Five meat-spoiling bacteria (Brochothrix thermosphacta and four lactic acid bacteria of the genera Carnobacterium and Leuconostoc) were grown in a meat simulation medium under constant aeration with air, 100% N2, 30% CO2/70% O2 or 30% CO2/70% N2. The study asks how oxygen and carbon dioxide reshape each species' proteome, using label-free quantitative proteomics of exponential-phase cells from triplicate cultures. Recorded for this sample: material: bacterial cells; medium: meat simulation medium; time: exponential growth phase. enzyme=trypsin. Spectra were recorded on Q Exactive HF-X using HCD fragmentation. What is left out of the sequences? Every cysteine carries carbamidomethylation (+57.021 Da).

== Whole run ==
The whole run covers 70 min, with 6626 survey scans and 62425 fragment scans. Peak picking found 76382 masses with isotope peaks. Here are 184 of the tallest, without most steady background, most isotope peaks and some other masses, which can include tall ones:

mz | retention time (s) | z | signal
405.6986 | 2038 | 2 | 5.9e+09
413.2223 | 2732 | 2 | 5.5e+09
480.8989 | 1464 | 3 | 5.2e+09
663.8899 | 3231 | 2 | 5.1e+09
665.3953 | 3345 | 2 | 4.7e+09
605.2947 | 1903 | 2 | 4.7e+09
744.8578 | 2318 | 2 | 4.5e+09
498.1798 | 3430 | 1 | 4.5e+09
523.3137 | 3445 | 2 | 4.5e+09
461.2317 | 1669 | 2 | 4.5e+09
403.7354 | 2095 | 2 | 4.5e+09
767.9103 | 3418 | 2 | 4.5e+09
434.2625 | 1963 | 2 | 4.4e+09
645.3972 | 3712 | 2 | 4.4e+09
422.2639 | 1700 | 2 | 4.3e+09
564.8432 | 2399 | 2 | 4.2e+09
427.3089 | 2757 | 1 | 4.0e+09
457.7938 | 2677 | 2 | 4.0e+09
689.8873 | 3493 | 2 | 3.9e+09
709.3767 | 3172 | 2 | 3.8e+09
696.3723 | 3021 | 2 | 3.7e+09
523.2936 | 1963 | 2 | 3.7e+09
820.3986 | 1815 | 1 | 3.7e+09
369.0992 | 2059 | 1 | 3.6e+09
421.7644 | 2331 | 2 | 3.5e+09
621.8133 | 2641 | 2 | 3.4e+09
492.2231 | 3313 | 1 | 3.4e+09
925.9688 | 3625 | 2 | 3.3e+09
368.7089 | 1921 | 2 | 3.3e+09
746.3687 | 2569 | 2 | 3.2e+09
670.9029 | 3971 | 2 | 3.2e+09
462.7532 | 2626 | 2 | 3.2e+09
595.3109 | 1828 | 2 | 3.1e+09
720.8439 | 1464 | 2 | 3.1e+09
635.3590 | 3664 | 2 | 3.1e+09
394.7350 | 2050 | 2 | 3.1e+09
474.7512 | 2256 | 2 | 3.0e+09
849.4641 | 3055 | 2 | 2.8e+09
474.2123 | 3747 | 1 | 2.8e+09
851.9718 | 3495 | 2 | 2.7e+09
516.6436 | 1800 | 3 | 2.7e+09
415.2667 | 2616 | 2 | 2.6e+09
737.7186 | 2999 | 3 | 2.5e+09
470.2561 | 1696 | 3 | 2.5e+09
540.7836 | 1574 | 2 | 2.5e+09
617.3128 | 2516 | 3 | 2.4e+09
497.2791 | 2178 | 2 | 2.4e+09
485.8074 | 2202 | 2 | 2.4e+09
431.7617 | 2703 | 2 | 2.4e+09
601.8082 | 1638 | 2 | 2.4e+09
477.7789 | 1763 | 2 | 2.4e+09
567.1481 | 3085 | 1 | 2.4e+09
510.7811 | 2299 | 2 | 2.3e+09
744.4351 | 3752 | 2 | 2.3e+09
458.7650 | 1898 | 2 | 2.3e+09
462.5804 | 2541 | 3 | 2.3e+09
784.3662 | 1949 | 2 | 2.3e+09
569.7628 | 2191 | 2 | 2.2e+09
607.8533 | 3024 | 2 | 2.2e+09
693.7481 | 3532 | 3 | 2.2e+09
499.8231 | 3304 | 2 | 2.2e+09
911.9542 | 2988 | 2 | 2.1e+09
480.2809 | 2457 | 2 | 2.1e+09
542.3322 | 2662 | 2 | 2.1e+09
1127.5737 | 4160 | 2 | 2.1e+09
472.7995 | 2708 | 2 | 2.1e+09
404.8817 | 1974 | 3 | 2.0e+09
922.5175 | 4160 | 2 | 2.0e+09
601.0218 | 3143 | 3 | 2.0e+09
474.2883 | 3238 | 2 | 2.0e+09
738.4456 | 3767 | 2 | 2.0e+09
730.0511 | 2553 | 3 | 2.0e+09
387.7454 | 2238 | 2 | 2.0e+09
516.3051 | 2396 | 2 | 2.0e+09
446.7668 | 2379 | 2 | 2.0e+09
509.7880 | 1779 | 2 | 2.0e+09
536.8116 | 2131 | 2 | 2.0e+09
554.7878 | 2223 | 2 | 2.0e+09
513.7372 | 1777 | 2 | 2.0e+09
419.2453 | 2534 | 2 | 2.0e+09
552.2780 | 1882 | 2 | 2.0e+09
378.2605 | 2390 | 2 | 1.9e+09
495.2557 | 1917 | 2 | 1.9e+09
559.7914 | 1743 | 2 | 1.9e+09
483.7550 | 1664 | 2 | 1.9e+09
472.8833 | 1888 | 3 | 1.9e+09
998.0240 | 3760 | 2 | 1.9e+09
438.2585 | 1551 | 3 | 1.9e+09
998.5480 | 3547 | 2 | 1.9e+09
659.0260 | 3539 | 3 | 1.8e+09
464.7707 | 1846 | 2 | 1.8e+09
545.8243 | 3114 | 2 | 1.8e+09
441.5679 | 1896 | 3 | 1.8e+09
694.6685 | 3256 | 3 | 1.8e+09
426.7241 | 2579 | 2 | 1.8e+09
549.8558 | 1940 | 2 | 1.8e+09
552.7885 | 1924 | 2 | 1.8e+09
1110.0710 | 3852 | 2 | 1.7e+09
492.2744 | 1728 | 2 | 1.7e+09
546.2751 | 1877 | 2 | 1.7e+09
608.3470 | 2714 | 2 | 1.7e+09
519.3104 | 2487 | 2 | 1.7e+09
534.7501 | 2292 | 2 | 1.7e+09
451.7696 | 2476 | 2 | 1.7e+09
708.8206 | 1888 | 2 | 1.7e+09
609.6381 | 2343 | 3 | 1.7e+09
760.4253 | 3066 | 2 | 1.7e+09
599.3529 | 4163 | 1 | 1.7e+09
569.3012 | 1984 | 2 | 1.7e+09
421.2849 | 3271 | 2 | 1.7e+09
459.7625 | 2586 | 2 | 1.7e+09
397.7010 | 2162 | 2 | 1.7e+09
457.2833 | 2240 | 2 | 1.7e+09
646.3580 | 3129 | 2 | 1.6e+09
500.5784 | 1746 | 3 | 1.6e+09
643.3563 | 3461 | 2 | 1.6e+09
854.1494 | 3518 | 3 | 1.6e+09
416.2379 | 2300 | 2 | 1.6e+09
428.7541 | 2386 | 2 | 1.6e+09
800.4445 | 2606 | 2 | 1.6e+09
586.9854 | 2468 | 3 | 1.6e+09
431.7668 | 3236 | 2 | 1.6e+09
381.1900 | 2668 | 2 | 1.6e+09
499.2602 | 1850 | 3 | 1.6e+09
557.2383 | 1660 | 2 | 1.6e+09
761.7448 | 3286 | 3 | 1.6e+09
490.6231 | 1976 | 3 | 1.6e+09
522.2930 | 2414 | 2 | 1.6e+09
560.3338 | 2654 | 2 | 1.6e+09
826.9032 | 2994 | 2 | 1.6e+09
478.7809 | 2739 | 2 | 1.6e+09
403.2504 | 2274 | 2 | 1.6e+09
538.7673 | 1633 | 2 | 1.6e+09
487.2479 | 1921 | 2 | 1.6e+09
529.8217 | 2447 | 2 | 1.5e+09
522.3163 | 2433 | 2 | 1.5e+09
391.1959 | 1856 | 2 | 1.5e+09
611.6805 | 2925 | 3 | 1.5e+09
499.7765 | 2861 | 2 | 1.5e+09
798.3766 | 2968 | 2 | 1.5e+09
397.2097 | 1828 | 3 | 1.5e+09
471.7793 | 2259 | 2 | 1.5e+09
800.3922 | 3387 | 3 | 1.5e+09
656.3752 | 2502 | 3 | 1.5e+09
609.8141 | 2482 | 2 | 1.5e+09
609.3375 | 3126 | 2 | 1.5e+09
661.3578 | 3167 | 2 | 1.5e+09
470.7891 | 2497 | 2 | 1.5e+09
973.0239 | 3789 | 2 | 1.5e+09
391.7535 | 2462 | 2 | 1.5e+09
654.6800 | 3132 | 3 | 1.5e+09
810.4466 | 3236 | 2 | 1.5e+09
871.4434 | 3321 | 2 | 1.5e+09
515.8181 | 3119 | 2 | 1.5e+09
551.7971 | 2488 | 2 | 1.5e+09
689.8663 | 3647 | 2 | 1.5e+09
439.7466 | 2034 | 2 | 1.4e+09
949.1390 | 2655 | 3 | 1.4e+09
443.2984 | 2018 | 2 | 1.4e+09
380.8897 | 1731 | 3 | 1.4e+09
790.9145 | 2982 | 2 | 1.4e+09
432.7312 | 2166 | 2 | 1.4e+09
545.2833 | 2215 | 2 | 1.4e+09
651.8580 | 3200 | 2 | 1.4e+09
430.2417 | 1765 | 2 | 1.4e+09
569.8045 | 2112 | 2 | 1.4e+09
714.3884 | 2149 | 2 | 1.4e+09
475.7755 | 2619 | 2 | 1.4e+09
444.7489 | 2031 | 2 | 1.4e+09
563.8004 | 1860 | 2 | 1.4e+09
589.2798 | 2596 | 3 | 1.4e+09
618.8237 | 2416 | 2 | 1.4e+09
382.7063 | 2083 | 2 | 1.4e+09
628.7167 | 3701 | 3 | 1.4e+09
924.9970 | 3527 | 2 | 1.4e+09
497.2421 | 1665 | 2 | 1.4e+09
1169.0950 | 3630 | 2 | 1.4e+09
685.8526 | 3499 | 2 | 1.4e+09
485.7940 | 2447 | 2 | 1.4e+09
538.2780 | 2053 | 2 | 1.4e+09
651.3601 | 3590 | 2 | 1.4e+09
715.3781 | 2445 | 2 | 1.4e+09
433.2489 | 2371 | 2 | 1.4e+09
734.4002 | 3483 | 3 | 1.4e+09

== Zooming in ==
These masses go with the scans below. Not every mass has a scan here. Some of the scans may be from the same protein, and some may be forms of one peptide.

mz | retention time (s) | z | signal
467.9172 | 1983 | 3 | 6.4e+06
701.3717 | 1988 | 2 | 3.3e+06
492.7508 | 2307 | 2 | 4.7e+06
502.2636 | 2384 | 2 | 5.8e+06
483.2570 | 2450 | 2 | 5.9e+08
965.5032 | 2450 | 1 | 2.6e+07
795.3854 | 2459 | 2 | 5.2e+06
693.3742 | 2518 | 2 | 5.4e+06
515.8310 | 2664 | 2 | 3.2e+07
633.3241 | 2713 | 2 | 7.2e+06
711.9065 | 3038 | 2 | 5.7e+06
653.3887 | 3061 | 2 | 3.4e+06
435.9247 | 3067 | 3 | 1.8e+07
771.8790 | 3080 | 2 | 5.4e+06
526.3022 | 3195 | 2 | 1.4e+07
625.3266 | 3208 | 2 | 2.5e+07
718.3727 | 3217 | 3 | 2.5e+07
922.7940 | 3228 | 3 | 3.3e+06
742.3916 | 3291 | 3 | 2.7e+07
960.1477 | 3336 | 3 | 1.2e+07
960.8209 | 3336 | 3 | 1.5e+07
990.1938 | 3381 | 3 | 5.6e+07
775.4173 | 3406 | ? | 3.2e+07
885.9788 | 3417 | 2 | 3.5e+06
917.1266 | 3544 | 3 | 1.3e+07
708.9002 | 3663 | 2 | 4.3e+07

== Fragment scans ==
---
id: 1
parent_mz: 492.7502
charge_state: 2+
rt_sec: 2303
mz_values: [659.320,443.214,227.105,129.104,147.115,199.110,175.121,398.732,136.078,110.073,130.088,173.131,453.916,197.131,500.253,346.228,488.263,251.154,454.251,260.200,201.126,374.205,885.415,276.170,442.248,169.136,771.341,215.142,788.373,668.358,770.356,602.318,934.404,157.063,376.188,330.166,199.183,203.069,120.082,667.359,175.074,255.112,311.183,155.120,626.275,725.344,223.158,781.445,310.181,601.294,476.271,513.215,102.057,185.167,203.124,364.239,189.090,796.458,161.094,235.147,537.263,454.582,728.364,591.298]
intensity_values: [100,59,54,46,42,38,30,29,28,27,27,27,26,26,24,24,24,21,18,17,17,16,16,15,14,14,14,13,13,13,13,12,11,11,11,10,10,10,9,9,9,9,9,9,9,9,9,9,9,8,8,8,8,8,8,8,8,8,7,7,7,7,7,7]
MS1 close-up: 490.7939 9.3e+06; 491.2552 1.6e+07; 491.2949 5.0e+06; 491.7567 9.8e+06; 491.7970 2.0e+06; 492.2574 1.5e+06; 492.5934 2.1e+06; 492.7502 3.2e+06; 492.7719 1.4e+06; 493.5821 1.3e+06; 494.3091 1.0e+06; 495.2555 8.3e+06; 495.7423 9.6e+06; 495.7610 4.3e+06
Best hit: VPEPWNDK
Confidence: very high
Other possibilities: nothing close
Protein: Ribonuclease R (rnr, A0AAW9JXW4)
Peaks accounted for: y1 147.115; y3 376.188; y5 659.320; y5^2 330.166; y6 788.373; y7 885.415; y7^2 443.214; b2 197.131; y1-H2O 129.104; y1-NH3 130.088; y6-H2O 770.356; y6-NH3 771.341; b5-H2O 591.298; a2 169.136; internal PWND 513.215; imm(E) 102.057

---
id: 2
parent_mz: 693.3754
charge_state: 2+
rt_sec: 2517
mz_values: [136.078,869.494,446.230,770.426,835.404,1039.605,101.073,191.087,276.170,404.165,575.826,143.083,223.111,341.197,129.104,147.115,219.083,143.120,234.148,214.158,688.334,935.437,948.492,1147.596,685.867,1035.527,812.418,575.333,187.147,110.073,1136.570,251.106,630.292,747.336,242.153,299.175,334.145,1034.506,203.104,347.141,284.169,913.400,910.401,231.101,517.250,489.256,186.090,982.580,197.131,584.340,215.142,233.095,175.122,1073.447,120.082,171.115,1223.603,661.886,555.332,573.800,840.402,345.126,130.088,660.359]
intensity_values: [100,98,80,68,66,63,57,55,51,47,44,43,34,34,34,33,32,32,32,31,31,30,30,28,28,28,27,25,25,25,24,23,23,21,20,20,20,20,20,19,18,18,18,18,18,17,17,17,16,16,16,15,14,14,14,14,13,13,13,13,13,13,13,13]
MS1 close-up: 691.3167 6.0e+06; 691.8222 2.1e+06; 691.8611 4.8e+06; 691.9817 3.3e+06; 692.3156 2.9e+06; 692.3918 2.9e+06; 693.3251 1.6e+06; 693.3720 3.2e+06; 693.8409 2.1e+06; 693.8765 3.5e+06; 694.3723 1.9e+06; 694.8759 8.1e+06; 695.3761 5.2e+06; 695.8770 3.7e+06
Best hit: SMQGIVSQTIGHK
Confidence: very high
Other possibilities: nothing close
Protein: Ribonuclease R (rnr, A0AAW9JXW4)
Peaks accounted for: y1 147.115; y3 341.197; y5 555.332; y7 770.426; y8 869.494; y9 982.580; y10 1039.605; y11^2 584.340; b2 219.083; b3 347.141; b4 404.165; b5 517.250; y1-H2O 129.104; y1-NH3 130.088; y11-H2O^2 575.333; y11-NH3^2 575.826; a2 191.087; a5 489.256; internal QGI 299.175; imm(Q) 101.073; imm(H) 110.073
Probable second peptide in the scan: YSTSLFNQPDSK (2+, m/z 693.84): y2 234.148; b2 251.106; y4 446.230; y6 688.334; y7 835.404; y8 948.492; y9 1035.527; y10 1136.570; y11 1223.603

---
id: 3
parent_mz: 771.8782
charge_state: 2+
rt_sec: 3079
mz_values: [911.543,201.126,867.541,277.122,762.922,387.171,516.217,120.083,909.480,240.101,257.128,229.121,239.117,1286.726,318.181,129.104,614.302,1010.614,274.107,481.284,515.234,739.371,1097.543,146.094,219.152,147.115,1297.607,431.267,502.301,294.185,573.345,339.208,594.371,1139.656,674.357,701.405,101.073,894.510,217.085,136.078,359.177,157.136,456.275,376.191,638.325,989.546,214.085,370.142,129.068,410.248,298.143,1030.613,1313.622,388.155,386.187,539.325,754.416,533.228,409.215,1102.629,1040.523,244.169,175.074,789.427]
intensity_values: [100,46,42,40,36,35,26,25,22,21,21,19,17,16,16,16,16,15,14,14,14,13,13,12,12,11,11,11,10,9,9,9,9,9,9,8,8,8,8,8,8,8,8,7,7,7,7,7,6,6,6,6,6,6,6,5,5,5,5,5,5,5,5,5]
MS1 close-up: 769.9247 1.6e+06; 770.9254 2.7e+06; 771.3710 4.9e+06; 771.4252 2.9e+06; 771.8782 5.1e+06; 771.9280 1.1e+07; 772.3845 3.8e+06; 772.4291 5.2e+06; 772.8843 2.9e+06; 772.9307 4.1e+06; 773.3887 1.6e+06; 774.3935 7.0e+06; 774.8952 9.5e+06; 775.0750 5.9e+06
Best hit: DISEGMGLTSAADFK picked at isotope +1
Confidence: very high
Other possibilities: nothing close
Protein: Ribonuclease R (rnr, A0AAW9JXW4)
Peaks accounted for: y1 147.115; y2 294.185; y3 409.215; y6 638.325; y7 739.371; y9 909.480; y10 1040.523; y11 1097.543; y13 1313.622; b2 229.121; y1-H2O 129.104; b3-H2O 298.143; a2 201.126; internal SEG 274.107; internal GMGL 359.177; imm(F) 120.083

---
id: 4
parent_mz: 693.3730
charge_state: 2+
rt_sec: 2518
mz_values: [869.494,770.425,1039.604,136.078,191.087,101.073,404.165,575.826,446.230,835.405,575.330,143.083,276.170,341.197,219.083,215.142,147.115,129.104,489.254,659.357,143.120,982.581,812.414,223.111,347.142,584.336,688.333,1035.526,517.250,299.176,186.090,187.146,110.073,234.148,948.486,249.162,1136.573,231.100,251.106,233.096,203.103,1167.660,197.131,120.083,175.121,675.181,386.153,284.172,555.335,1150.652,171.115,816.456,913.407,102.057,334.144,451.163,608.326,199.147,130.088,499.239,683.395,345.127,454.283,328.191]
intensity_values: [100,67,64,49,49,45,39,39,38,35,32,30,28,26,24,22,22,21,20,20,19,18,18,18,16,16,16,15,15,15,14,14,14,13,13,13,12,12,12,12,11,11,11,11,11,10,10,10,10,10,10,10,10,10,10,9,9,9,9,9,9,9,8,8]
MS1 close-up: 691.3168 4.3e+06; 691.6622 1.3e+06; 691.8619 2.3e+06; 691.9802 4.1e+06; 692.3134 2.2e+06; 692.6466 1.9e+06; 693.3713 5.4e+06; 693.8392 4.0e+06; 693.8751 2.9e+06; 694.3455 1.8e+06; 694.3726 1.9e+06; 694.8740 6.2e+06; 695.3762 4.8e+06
Same precursor as scan 2 and at about the same time. Recurring here: scan 2's y1, y3, y5, y7, y8, y9, y10 and y11^2.
Best hit: SMQGIVSQTIGHK
Confidence: very high
Other possibilities: nothing close
Protein: Ribonuclease R (rnr, A0AAW9JXW4)
Peaks accounted for: y1 147.115; y2 284.172; y3 341.197; y4 454.283; y5 555.335; y6 683.395; y7 770.425; y8 869.494; y9 982.581; y10 1039.604; y11 1167.660; y11^2 584.336; b2 219.083; b3 347.142; b4 404.165; b5 517.250; y1-H2O 129.104; y1-NH3 130.088; y11-H2O^2 575.330; y11-NH3^2 575.826; b4-H2O 386.153; b5-H2O 499.239; a2 191.087; a5 489.254; internal GI-CO 143.120; internal GI 171.115; internal QG 186.090; internal TI-CO 187.146; internal TI-H2O 197.131; internal TI 215.142; internal QGI 299.176; imm(Q) 101.073; imm(H) 110.073
Probable second peptide in the scan: YSTSLFNQPDSK (2+, m/z 693.84): y2 234.148; b2 251.106; y4 446.230; y6 688.333; y7 835.405; y8 948.486; y9 1035.526; y10 1136.573

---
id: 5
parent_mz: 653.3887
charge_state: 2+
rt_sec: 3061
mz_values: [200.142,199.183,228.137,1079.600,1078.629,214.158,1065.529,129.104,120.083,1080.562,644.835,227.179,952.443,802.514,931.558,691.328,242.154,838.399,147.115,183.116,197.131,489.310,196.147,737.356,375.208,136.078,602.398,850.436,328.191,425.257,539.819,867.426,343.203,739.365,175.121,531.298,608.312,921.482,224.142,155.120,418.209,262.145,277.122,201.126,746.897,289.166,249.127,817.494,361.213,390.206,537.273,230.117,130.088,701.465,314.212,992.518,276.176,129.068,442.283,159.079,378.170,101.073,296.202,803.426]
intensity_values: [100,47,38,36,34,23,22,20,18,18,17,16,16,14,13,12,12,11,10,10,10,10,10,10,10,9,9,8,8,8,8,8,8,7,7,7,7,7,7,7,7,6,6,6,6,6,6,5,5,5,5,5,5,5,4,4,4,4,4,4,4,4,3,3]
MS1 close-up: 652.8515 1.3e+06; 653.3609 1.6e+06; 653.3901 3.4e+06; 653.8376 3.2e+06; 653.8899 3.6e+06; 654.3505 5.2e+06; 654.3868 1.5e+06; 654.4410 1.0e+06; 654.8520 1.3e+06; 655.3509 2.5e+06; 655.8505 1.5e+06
Best hit: NIFETVIKVDK
Confidence: high
Other possibilities: nothing close
Protein: Glucose-6-phosphate isomerase (pgi, A0AAW9K0W1)
Peaks accounted for: y1 147.115; y2 262.145; y3 361.213; y4 489.310; y5 602.398; y6 701.465; y7 802.514; y8 931.558; y9 1078.629; y9^2 539.819; b2 228.137; b3 375.208; y1-H2O 129.104; y1-NH3 130.088; y3-H2O 343.203; a2 200.142; internal TVI-H2O 296.202; internal TVI 314.212; internal FET 378.170; internal IFE 390.206; imm(F) 120.083

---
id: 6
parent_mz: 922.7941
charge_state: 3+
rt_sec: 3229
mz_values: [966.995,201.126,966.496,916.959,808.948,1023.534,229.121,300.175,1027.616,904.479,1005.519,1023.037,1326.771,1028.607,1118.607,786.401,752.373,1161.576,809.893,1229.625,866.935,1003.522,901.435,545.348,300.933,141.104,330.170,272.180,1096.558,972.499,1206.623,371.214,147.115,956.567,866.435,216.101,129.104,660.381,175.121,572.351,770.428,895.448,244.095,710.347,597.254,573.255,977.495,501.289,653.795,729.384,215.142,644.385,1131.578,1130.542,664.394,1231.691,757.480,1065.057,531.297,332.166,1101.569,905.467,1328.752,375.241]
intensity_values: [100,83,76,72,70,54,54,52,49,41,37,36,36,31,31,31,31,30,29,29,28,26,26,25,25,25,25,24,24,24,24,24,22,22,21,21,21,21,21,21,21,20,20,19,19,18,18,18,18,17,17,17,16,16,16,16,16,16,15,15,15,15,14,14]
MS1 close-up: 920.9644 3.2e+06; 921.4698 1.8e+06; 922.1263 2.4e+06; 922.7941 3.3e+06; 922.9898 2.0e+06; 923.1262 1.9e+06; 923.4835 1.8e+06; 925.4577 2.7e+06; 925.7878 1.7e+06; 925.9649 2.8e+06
Best hit: DLTNEM(+15.99)IVTIDGEDAKDLDDAVTVR picked at isotope +2
Confidence: very high
Other possibilities: nothing close
Protein: Ribonuclease R (rnr, A0AAW9JXW4)
Peaks accounted for: y1 175.121; y3 375.241; y5 545.348; y6 660.381; y9 1003.522; y14^2 752.373; y15^2 809.893; y16^2 866.435; y17^2 916.959; y18^2 966.496; y19^2 1023.037; y20^2 1096.558; b2 229.121; b3 330.170; b5 573.255; a2 201.126; y16^2 13C 866.935; y18^2 13C 966.995; y19^2 13C 1023.534

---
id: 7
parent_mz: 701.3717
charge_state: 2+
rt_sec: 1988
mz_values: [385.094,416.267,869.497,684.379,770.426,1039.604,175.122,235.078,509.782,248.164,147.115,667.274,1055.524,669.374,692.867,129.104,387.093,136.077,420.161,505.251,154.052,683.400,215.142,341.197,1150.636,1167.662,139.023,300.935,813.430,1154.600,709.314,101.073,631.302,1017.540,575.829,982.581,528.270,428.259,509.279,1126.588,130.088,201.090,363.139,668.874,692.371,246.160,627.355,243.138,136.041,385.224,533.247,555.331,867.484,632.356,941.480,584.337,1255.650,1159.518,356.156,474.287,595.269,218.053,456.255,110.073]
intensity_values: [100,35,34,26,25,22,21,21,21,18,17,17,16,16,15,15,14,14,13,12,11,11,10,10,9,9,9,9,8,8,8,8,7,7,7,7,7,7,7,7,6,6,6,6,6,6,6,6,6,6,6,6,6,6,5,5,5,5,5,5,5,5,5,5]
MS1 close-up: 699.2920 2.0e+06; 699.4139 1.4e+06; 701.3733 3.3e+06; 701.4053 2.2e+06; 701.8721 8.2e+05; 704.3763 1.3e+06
Relative to scan 2, this peptide measures about 15.99 Da heavier. Recurring here: that scan's y1, y3, y5, y7, y8, y9, y10 and y11^2. Moved by the same mass: scan 2's b2 to 235.078, b3 to 363.139, b4 to 420.161, b5 to 533.247.
Best hit: SM(+15.99)QGIVSQTIGHK
Confidence: very high
Other possibilities: nothing close
Protein: Ribonuclease R (rnr, A0AAW9JXW4)
Peaks accounted for: y1 147.115; y3 341.197; y5 555.331; y7 770.426; y8 869.497; y9 982.581; y10 1039.604; y11 1167.662; y11^2 584.337; b2 235.078; b3 363.139; b4 420.161; b5 533.247; y1-H2O 129.104; y1-NH3 130.088; y11-NH3 1150.636; a5 505.251; precursor-CH4SO^2 669.374; precursor-H2O^2 692.371; internal IVSQ 428.259; imm(Q) 101.073; imm(H) 110.073
Probable second peptide in the scan: RIDIEGEQNVTK (2+, m/z 701.38): y2 248.164; b3 385.224; b5 627.355; b6 684.379; b8 941.480; y9 1017.540; b9 1055.524; b10 1154.600; b11 1255.650

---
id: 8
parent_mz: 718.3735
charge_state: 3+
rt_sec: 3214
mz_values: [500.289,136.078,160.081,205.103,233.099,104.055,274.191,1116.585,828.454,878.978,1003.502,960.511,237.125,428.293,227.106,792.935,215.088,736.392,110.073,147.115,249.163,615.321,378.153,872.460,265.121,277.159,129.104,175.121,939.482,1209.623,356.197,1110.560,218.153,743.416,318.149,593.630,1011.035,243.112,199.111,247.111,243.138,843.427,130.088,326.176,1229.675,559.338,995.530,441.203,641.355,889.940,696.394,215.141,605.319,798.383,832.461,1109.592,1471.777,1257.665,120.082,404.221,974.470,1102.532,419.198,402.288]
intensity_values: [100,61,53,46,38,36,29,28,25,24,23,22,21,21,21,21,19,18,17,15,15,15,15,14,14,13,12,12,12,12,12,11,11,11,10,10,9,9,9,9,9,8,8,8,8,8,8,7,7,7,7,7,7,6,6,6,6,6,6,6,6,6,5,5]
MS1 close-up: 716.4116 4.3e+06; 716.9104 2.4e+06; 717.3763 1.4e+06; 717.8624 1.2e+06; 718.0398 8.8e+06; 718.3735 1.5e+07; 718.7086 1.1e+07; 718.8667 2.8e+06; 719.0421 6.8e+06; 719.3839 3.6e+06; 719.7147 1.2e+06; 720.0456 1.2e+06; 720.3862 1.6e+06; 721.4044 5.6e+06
Best hit: MTYTAINQILMEKDPEVR picked at isotope +1
Confidence: very high
Other possibilities: nothing close
Protein: Ribonuclease R (rnr, A0AAW9JXW4)
Peaks accounted for: y1 175.121; y2 274.191; y4 500.289; y5 615.321; y6 743.416; y7 872.460; y8 1003.502; y9 1116.585; y10 1229.675; y12 1471.777; y12^2 736.392; y13^2 792.935; y14^2 828.454; y15^2 878.978; y16^2 960.511; y17^2 1011.035; b2 233.099; b2-H2O 215.088; b3-H2O 378.153; a2 205.103; internal PE-CO 199.111; internal PE 227.106; internal TY-CO 237.125; internal NQ 243.112; internal TY-H2O 247.111; internal TY 265.121; internal PEV 326.176; internal INQ 356.197; internal DPEV 441.203; imm(M) 104.055; imm(Y) 136.078

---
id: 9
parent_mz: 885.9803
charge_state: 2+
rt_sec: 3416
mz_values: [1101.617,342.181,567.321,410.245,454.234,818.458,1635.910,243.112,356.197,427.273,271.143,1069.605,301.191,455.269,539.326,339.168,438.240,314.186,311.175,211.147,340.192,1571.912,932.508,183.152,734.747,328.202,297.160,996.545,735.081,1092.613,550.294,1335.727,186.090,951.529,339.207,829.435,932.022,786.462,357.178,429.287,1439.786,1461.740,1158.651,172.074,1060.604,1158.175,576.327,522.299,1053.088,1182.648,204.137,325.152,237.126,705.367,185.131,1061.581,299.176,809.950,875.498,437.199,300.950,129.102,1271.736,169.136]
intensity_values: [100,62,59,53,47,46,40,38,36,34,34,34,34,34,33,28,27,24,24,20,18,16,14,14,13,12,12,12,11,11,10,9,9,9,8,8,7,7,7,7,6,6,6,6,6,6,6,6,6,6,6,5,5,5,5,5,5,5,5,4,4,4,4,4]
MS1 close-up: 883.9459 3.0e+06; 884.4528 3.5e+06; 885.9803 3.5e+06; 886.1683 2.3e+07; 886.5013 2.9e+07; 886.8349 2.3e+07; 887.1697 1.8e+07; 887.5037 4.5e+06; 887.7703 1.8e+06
Best hit: none found

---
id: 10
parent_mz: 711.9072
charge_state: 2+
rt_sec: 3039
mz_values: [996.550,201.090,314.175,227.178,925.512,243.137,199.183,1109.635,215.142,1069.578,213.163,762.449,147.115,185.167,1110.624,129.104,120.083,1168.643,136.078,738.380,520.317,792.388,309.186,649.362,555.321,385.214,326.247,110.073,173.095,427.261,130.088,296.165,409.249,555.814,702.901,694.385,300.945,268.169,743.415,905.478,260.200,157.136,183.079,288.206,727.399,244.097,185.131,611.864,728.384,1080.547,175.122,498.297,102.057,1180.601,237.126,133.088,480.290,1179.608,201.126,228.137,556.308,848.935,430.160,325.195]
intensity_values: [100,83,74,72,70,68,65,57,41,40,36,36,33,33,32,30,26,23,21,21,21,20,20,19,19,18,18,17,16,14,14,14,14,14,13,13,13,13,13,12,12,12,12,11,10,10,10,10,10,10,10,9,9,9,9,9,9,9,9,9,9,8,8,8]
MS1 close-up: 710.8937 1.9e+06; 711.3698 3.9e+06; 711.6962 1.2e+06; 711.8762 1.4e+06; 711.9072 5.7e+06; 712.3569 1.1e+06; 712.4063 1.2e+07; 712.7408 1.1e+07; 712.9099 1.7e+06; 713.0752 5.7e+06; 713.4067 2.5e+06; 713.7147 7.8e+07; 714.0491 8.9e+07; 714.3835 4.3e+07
Best hit: EAIIAYLEGSTKK
Confidence: very high
Other possibilities: nothing close
Protein: Ribonuclease R (rnr, A0AAW9JXW4)
Peaks accounted for: y1 147.115; y5 520.317; y6 649.362; y7 762.449; y8 925.512; y9 996.550; y10 1109.635; y10^2 555.321; y11^2 611.864; b2 201.090; b3 314.175; b4 427.261; b5 498.297; y1-H2O 129.104; y1-NH3 130.088; b2-H2O 183.079; b3-H2O 296.165; b4-H2O 409.249; b5-H2O 480.290; a1 102.057; a2 173.095; precursor-H2O^2 702.901; internal AI-CO 157.136; internal AI 185.131; internal II-CO 199.183; internal LE-CO 215.142; internal II 227.178; internal LE 243.137; imm(Y) 136.078

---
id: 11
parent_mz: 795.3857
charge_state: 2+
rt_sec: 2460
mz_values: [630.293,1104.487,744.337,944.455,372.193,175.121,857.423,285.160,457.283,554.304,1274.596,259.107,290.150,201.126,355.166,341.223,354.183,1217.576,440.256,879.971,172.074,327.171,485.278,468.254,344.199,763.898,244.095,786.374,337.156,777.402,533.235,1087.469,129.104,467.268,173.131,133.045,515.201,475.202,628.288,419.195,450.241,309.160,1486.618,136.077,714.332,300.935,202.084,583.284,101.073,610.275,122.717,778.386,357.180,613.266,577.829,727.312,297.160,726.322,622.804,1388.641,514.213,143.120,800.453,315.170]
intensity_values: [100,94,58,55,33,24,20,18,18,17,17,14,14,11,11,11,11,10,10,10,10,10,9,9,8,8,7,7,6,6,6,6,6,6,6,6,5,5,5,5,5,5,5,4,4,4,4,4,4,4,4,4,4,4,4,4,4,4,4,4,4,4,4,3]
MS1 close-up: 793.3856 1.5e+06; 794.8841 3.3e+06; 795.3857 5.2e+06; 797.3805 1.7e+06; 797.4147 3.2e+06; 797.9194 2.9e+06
Best hit: LSNGLCSLNPNEDR picked at isotope +1
Confidence: very high
Other possibilities: nothing close
Protein: Ribonuclease R (rnr, A0AAW9JXW4)
Peaks accounted for: y1 175.121; y2 290.150; y3 419.195; y4 533.235; y5 630.293; y6 744.337; y7 857.423; y8 944.455; y9 1104.487; y10 1217.576; y11 1274.596; y12 1388.641; b2 201.126; b3 315.170; b4 372.193; b5 485.278; y5-NH3 613.266; y6-H2O 726.322; y6-NH3 727.312; y9-NH3 1087.469; b3-H2O 297.160; b4-H2O 354.183; b4-NH3 355.166; b5-H2O 467.268; b5-NH3 468.254; b6-NH3 628.288; b7-H2O 714.332; a2 173.131; a4 344.199; a5 457.283; precursor-NH3^2 786.374; internal NG 172.074; internal SN 202.084; internal NE 244.095; internal SNG 259.107; internal NGL 285.160; internal CSLN 475.202; imm(C(cam)) 133.045

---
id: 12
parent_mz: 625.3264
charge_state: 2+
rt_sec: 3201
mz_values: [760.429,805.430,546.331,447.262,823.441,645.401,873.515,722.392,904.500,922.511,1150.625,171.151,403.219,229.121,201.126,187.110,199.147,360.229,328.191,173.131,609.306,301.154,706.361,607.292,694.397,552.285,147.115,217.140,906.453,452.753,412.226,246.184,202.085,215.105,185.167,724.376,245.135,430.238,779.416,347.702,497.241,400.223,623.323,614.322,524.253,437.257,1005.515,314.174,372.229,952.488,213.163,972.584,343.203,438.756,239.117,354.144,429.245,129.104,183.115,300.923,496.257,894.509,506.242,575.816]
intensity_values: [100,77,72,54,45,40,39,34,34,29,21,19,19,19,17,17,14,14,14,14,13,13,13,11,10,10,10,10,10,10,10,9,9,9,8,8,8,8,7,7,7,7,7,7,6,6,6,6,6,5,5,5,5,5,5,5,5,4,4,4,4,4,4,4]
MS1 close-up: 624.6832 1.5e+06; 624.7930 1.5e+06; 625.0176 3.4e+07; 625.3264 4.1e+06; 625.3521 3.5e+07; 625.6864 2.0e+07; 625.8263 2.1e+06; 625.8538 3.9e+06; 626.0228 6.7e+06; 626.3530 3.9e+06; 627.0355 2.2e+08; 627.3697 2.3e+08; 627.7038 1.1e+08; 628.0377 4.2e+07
Best hit: MLVSALAEMER
Confidence: low
Other possibilities: nothing close
Protein: Ribonuclease R (rnr, A0AAW9JXW4), if the peptide is right
Peaks accounted for: y8 906.453; y9 1005.515; b2 245.135; a2 217.140

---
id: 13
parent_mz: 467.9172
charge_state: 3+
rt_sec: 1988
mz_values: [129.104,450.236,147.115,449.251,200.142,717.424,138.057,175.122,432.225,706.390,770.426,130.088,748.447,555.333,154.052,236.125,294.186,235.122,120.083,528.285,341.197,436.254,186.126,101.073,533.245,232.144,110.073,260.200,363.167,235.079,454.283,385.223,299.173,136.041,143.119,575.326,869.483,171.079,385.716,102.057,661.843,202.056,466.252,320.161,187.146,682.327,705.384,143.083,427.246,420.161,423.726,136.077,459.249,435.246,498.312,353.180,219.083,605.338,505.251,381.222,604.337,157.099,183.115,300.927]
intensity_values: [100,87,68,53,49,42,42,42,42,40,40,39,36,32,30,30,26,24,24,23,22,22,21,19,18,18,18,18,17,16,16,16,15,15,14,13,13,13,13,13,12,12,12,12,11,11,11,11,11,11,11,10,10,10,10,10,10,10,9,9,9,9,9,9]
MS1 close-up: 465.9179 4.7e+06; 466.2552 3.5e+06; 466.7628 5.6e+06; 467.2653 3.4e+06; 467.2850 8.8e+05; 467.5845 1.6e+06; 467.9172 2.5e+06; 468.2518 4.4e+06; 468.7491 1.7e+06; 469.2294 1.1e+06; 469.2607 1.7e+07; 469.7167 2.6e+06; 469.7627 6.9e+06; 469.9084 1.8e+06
The same neutral mass as scan 7, at another charge and at about the same time. The peaks in common include scan 7's b2, b4, b5, y1, y3, y5 and y7.
Best hit: SM(+15.99)QGIVSQTIGHK
Confidence: very high
Other possibilities: nothing close
Protein: Ribonuclease R (rnr, A0AAW9JXW4)
Peaks accounted for: y1 147.115; y3 341.197; y4 454.283; y5 555.333; y7 770.426; y7^2 385.716; b2 235.079; b4 420.161; b5 533.245; y1-H2O 129.104; y1-NH3 130.088; y11-H2O^2 575.326; b2-CH4SO 171.079; a5 505.251; internal QGI 299.173; imm(Q) 101.073; imm(H) 110.073

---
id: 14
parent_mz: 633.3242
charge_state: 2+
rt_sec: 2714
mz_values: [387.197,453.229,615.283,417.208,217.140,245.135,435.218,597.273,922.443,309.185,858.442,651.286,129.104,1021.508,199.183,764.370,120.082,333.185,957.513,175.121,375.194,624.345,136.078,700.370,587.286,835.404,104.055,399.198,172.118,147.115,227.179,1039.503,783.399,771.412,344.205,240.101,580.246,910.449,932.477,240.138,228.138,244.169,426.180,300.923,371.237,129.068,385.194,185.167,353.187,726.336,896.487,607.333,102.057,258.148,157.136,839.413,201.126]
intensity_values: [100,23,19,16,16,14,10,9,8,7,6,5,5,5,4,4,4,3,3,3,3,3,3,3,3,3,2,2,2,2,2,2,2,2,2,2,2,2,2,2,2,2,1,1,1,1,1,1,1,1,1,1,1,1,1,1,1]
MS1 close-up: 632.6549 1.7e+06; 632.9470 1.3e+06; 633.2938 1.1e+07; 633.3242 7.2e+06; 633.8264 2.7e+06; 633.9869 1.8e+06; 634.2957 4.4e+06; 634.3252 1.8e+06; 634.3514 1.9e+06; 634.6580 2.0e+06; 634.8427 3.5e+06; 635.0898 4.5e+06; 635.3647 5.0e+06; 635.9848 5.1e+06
Best hit: MLVSALAEM(+15.99)ER
Confidence: very high
Other possibilities: nothing close
Protein: Ribonuclease R (rnr, A0AAW9JXW4)
Peaks accounted for: y1 175.121; y4 580.246; y5 651.286; y6 764.370; y7 835.404; y8 922.443; y9 1021.508; b2 245.135; b3 344.205; y5-CH4SO 587.286; y6-CH4SO 700.370; y7-CH4SO 771.412; y8-CH4SO 858.442; y9-CH4SO 957.513; a2 217.140; imm(E) 102.057; imm(M) 104.055

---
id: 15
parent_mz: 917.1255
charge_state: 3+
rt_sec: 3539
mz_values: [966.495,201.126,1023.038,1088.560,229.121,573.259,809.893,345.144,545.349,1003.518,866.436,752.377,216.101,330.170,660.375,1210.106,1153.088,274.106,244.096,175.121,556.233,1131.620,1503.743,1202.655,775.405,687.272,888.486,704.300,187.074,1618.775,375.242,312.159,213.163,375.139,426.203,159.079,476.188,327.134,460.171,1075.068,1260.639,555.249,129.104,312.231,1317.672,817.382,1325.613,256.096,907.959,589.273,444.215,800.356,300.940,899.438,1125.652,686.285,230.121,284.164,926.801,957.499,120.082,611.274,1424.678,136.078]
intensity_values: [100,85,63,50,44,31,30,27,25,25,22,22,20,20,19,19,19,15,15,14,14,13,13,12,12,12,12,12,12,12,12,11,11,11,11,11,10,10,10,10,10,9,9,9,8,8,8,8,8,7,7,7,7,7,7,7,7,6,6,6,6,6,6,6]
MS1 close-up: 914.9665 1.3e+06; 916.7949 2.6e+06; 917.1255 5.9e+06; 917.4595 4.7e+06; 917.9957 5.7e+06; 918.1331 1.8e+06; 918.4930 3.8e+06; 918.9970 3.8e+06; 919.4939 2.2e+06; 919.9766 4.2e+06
Best hit: DLTNEMIVTIDGEDAKDLDDAVTVR picked at isotope +1
Confidence: very high
Other possibilities: nothing close
Protein: Ribonuclease R (rnr, A0AAW9JXW4)
Peaks accounted for: y1 175.121; y3 375.242; y5 545.349; y6 660.375; y7 775.405; y8 888.486; y9 1003.518; y10 1131.620; y11 1202.655; y12 1317.672; y14 1503.743; y14^2 752.377; y15 1618.775; y15^2 809.893; y16^2 866.436; y18^2 966.495; y19^2 1023.038; y20^2 1088.560; y21^2 1153.088; y22^2 1210.106; b2 229.121; b3 330.170; b4 444.215; b5 573.259; b6 704.300; b7 817.382; y17-H2O^2 907.959; b3-H2O 312.159; b4-H2O 426.203; b5-H2O 555.249; b5-NH3 556.233; b6-H2O 686.285; b6-NH3 687.272; b7-NH3 800.356; b8-NH3 899.438; a2 201.126; internal GE-CO 159.079; internal GE 187.074; internal IV 213.163; internal TN 216.101; internal NE 244.096; internal TNE-H2O 327.134; internal TNE 345.144; internal NEM 375.139; internal TNEM 476.188

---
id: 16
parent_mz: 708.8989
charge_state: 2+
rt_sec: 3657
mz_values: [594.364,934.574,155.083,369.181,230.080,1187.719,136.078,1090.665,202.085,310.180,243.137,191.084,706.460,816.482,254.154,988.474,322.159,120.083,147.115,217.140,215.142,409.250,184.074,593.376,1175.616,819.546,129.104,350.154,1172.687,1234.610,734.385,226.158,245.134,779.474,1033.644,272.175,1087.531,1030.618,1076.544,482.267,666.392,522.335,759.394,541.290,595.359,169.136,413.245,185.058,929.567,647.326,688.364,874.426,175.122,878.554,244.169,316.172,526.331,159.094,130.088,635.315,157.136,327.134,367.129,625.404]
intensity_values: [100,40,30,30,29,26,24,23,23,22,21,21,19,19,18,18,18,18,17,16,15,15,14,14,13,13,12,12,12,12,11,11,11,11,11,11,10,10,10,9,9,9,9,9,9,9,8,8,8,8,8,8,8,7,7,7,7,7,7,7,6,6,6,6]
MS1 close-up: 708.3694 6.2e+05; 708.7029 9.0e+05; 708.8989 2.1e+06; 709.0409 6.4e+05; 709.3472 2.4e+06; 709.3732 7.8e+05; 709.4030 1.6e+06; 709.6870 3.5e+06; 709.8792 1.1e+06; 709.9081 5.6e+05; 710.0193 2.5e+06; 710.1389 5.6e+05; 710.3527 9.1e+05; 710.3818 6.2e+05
Best hit: NDPGVDILAIVYK
Confidence: very high
Other possibilities: nothing close
Protein: Ribonuclease R (rnr, A0AAW9JXW4)
Peaks accounted for: y1 147.115; y2 310.180; y3 409.250; y4 522.335; y5 593.376; y6 706.460; y7 819.546; y8 934.574; y9 1033.644; y10 1090.665; y11 1187.719; y11^2 594.364; b2 230.080; b3 327.134; y1-H2O 129.104; y1-NH3 130.088; b4-NH3 367.129; a2 202.085; internal PG 155.083; internal PGV 254.154; internal DPGV 369.181; internal DILA 413.245; internal PGVDI 482.267; imm(Y) 136.078
Probable second peptide in the scan: YWASLGDVFVNDAFGTAHR (3+, m/z 709.35): y1 175.122; b2 350.154; y5 541.290; y6 688.364; y8 874.426; y9 988.474; y11 1234.610

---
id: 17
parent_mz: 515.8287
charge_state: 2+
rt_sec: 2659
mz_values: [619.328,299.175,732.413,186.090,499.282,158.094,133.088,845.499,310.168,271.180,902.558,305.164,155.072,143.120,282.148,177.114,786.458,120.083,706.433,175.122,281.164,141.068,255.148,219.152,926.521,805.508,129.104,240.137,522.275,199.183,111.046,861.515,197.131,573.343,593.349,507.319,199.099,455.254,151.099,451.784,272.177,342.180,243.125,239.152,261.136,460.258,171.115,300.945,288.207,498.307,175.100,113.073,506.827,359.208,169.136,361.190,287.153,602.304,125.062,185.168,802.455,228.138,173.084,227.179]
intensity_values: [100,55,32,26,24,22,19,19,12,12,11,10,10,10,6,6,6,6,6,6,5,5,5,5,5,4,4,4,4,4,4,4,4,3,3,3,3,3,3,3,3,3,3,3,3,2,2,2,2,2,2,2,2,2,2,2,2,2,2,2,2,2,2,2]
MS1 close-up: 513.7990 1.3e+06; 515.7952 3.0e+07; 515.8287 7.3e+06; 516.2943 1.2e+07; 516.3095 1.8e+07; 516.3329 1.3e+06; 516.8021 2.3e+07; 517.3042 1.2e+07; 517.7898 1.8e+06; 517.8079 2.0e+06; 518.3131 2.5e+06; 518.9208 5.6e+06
Best hit: KPVLTGIFR
Confidence: high
Other possibilities: nothing close
Protein: Ribonuclease R (rnr, A0AAW9JXW4)
Peaks accounted for: y1 175.122; y5 593.349; y6 706.433; y7 805.508; y8 902.558; y8^2 451.784; y1-NH3 158.094; y2-NH3 305.164; precursor-H2O^2 506.827; precursor-NH3^2 507.319; imm(F) 120.083
Probable second peptide in the scan: NALLPYSPR (2+, m/z 515.80): b2 186.090; y2 272.177; b3 299.175; y3 359.208; y4 522.275; y5 619.328; y6 732.413; y7 845.499

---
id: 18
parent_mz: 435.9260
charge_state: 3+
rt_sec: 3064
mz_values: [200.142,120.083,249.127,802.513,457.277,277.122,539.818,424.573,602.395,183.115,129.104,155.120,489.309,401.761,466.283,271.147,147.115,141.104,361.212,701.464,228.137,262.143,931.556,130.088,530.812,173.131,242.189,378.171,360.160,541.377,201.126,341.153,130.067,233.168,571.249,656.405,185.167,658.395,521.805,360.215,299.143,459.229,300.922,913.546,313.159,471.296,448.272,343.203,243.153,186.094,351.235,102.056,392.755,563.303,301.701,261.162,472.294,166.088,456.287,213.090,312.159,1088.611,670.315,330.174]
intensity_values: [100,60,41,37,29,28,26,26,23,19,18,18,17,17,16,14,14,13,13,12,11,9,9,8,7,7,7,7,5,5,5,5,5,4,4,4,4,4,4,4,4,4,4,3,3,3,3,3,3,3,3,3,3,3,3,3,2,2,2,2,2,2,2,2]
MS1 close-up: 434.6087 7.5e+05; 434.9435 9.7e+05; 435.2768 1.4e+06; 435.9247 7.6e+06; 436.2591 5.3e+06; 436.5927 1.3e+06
Same neutral mass as scan 5, at another charge and at about the same time. The peaks in common include scan 5's y2, y3, y4, y5, y6, y7, y8 and y9^2.
Best hit: NIFETVIKVDK
Confidence: very high
Other possibilities: nothing close
Protein: Glucose-6-phosphate isomerase (pgi, A0AAW9K0W1)
Peaks accounted for: y1 147.115; y2 262.143; y3 361.212; y4 489.309; y5 602.395; y5^2 301.701; y6 701.464; y6^2 351.235; y7 802.513; y7^2 401.761; y8 931.556; y8^2 466.283; y9^2 539.818; y9^3 360.215; b2 228.137; y1-H2O 129.104; y1-NH3 130.088; y3-H2O 343.203; y4-H2O 471.296; y7-H2O^2 392.755; y8-H2O 913.546; y8-H2O^2 457.277; y9-H2O^2 530.812; a2 200.142; internal TV-CO 173.131; internal TV-H2O 183.115; internal TV 201.126; internal IF-CO 233.168; internal IK 242.189; internal FE-CO 249.127; internal IF 261.162; internal FE 277.122; internal FET-H2O 360.160; internal FET 378.171; internal IKVD 456.287; imm(E) 102.056; imm(F) 120.083

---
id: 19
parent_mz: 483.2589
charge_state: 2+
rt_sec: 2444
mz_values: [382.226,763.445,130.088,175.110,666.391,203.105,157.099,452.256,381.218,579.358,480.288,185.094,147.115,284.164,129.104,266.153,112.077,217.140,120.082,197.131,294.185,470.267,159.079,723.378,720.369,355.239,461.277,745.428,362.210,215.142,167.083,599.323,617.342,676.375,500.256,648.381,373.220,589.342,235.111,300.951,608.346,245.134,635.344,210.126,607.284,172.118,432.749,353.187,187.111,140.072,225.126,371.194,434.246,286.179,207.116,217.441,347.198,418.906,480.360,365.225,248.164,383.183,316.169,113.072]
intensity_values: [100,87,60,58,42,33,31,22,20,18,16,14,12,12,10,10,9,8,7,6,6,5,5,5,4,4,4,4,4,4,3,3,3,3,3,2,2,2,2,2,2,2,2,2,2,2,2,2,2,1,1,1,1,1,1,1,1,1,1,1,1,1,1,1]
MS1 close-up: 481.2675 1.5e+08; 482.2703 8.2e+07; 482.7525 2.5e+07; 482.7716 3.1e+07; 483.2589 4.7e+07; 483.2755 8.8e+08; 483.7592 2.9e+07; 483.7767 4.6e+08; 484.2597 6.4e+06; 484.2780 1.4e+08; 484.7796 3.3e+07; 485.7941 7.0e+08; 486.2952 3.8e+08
Best hit: EIDFVNTK
Confidence: high
Other possibilities: nothing close
Protein: Glucose-6-phosphate isomerase (pgi, A0AAW9K0W1)
Peaks accounted for: y1 147.115; y2 248.164; y3 362.210; y4 461.277; y5 608.346; y6 723.378; y1-H2O 129.104; y1-NH3 130.088; y6-H2O^2 353.187; b2-H2O 225.126; a2 215.142; imm(F) 120.082
Probable second peptide in the scan: TTPSVVSFK (2+, m/z 483.27): b2 203.105; y2 294.185; y3 381.218; y4 480.288; y5 579.358; y6 666.391; y7 763.445

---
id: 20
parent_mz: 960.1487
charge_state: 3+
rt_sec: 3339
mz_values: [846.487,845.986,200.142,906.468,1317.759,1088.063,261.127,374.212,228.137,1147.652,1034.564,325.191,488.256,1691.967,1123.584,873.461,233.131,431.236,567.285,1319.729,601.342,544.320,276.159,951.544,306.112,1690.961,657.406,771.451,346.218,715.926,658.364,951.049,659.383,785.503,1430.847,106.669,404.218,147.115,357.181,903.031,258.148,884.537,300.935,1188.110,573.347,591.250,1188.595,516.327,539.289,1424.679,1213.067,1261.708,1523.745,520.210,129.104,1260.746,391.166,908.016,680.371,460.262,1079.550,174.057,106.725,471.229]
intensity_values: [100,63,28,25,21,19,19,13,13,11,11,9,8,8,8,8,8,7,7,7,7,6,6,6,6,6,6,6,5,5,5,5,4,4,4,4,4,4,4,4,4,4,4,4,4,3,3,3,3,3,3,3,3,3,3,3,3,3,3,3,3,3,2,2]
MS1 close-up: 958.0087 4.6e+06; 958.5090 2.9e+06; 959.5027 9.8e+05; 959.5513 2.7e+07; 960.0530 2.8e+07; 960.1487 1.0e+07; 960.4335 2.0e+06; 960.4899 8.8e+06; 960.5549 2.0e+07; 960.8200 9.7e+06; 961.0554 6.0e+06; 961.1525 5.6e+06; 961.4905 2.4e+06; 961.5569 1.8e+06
Best hit: GAIDFEAPEAQIIVNNEGHPEEIVMR
Confidence: high
Other possibilities: nothing close
Protein: Ribonuclease R (rnr, A0AAW9JXW4)
Peaks accounted for: y7 873.461; y12 1424.679; y13 1523.745; y19^2 1088.063; y20^2 1123.584; y21^2 1188.110; b4 357.181; y19-NH3^2 1079.550
Probable second peptide in the scan: NLPYIGILKPEIYQEK (2+, m/z 959.55): y1 147.115; b2 228.137; y2 276.159; b3 325.191; y3 404.218; b4 488.256; y4 567.285; b5 601.342; b6 658.364; y5 680.371; b7 771.451; b8 884.537; y7 906.468; y8 1034.564; y9 1147.652; y10 1260.746; y11 1317.759; y12 1430.847; y14 1690.961

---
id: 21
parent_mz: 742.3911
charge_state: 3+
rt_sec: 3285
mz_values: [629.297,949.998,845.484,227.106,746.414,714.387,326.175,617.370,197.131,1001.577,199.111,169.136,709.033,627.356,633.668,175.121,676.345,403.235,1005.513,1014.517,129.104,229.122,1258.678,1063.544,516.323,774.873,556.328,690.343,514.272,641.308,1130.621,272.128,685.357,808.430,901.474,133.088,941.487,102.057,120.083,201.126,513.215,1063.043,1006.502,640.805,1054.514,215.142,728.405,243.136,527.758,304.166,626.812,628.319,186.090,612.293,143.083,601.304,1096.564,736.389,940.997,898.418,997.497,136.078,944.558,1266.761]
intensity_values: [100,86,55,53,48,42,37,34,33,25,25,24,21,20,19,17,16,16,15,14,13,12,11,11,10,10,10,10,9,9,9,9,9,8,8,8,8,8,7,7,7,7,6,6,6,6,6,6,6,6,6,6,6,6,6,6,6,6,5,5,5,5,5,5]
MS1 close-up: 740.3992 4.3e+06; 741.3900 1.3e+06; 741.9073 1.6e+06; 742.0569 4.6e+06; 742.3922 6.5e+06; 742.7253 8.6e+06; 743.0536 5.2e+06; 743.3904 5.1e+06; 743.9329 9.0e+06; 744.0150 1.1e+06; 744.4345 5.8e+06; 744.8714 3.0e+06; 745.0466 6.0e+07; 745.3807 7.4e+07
Best hit: VPEPWNDKGAEGVVETIVER picked at isotope +1
Confidence: very high
Other possibilities: nothing close
Protein: Ribonuclease R (rnr, A0AAW9JXW4)
Peaks accounted for: y1 175.121; y2 304.166; y3 403.235; y4 516.323; y5 617.370; y6 746.414; y7 845.484; y8 944.558; y9 1001.577; y10 1130.621; y12 1258.678; y15^2 808.430; y16^2 901.474; y17^2 949.998; y17^3 633.668; y18^2 1014.517; y19^2 1063.043; y19^3 709.033; b2 197.131; b3 326.175; b11^2 612.293; b12^2 640.805; b13^2 690.343; y6-H2O 728.405; y17-H2O^2 940.997; y17-NH3^2 941.487; y18-H2O^2 1005.513; a2 169.136; internal PE-CO 199.111; internal VE-CO 201.126; internal TI 215.142; internal PE 227.106; internal VE 229.122; internal PWND 513.215; imm(E) 102.057; b12^2 13C 641.308; y19^2 13C 1063.544

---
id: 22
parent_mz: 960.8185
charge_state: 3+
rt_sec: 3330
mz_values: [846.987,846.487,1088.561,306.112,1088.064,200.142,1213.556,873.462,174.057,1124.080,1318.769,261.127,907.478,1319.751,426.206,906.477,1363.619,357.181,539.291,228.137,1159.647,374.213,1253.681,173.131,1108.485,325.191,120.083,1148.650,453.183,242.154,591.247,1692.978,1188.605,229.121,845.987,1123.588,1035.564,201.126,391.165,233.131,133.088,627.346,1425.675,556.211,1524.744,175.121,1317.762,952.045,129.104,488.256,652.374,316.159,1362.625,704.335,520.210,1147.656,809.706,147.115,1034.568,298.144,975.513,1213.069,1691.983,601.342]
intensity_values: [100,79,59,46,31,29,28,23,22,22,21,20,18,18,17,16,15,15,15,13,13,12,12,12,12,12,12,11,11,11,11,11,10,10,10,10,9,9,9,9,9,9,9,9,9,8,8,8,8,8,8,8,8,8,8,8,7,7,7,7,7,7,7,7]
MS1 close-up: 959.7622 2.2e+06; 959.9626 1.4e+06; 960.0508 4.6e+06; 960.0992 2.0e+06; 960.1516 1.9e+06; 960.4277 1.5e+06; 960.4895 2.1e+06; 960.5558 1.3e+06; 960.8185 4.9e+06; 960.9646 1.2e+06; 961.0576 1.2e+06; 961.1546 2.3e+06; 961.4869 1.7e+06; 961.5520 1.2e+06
Best hit: GAIDFEAPEAQIIVN(+0.98)NEGHPEEIVMR picked at isotope +1
Confidence: very low
Other possibilities: GAIDFEAPEAQIIVNN(+0.98)EGHPEEIVMR picked at isotope +1 (very low)
Protein: Ribonuclease R (rnr, A0AAW9JXW4), if the peptide is right
Peaks accounted for (first sequence): y1 175.121; y7 873.462; y12 1425.675; y13 1524.744; y17^2 975.513; y19^2 1088.561; y20^2 1124.080; y21^2 1188.605; b3 242.154; b4 357.181; b7 704.335; imm(F) 120.083

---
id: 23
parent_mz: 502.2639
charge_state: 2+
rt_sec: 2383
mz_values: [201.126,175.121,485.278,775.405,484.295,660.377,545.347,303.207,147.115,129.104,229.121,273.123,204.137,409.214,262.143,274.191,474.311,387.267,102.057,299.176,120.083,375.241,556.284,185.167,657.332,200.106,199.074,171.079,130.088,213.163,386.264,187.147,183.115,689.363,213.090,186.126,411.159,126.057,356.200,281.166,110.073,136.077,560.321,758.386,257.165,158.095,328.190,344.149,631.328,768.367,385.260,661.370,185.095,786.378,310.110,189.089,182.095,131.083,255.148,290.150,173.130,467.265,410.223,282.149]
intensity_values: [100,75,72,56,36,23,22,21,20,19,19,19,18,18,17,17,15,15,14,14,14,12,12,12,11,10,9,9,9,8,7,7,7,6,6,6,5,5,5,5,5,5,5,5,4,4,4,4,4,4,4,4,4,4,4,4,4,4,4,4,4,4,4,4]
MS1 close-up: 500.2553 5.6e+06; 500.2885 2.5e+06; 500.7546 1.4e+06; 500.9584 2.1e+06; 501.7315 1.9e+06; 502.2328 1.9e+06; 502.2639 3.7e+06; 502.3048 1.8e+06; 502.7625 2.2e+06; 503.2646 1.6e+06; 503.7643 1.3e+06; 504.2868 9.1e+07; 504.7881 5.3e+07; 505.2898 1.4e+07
Best hit: DLDDAVTVR
Confidence: very high
Other possibilities: nothing close
Protein: Ribonuclease R (rnr, A0AAW9JXW4)
Peaks accounted for: y1 175.121; y2 274.191; y3 375.241; y4 474.311; y5 545.347; y6 660.377; y7 775.405; b2 229.121; b3 344.149; y1-NH3 158.095; y2-NH3 257.165; a2 201.126
Probable second peptide in the scan: ESETFFDK (2+, m/z 501.73): y1 147.115; y2 262.143; y3 409.214; y4 556.284; y5 657.332; y6 786.378

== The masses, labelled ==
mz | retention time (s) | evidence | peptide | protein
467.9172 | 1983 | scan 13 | SM(+15.99)QGIVSQTIGHK | rnr
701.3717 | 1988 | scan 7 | SM(+15.99)QGIVSQTIGHK | rnr
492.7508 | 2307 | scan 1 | VPEPWNDK | rnr
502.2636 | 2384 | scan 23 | DLDDAVTVR | rnr
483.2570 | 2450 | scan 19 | EIDFVNTK | pgi
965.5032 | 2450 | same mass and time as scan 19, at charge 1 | EIDFVNTK | pgi
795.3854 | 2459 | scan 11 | LSNGLCSLNPNEDR picked at isotope +1 | rnr
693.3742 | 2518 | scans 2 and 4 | SMQGIVSQTIGHK | rnr
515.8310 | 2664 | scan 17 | KPVLTGIFR | rnr
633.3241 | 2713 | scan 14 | MLVSALAEM(+15.99)ER | rnr
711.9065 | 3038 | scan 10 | EAIIAYLEGSTKK | rnr
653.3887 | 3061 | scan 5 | NIFETVIKVDK | pgi
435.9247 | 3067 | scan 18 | NIFETVIKVDK | pgi
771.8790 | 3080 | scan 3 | DISEGMGLTSAADFK picked at isotope +1 | rnr
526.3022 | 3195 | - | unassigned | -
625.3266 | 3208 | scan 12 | MLVSALAEMER (uncertain) | rnr, if the peptide is right
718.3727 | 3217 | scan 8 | MTYTAINQILMEKDPEVR picked at isotope +1 | rnr
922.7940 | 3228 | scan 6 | DLTNEM(+15.99)IVTIDGEDAKDLDDAVTVR picked at isotope +2 | rnr
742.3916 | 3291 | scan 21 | VPEPWNDKGAEGVVETIVER picked at isotope +1 | rnr
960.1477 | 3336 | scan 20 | GAIDFEAPEAQIIVNNEGHPEEIVMR | rnr
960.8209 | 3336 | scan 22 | GAIDFEAPEAQIIVN(+0.98)NEGHPEEIVMR picked at isotope +1 (only a guess) | rnr, if the peptide is right
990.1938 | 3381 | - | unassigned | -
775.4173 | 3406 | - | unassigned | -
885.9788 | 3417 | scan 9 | unassigned | -
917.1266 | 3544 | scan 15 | DLTNEMIVTIDGEDAKDLDDAVTVR picked at isotope +1 | rnr
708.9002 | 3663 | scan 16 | NDPGVDILAIVYK | rnr

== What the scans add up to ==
- Scans 1, 2, 3, 4, 6, 7, 8, 10, 11, 13, 14, 15, 16, 17, 20, 21 and 23: 13 peptides of Ribonuclease R (rnr, A0AAW9JXW4). These scans cover residues 9-21, 27-52, 70-78, 119-138, 206-231, 263-287, 338-351, 382-399 and 427-452 of its 807 residues. Scans 12 and 22 may belong here too.
- Scans 5, 18 and 19: 2 peptides of Glucose-6-phosphate isomerase (pgi, A0AAW9K0W1). These scans cover residues 323-333 and 357-364 of its 448 residues.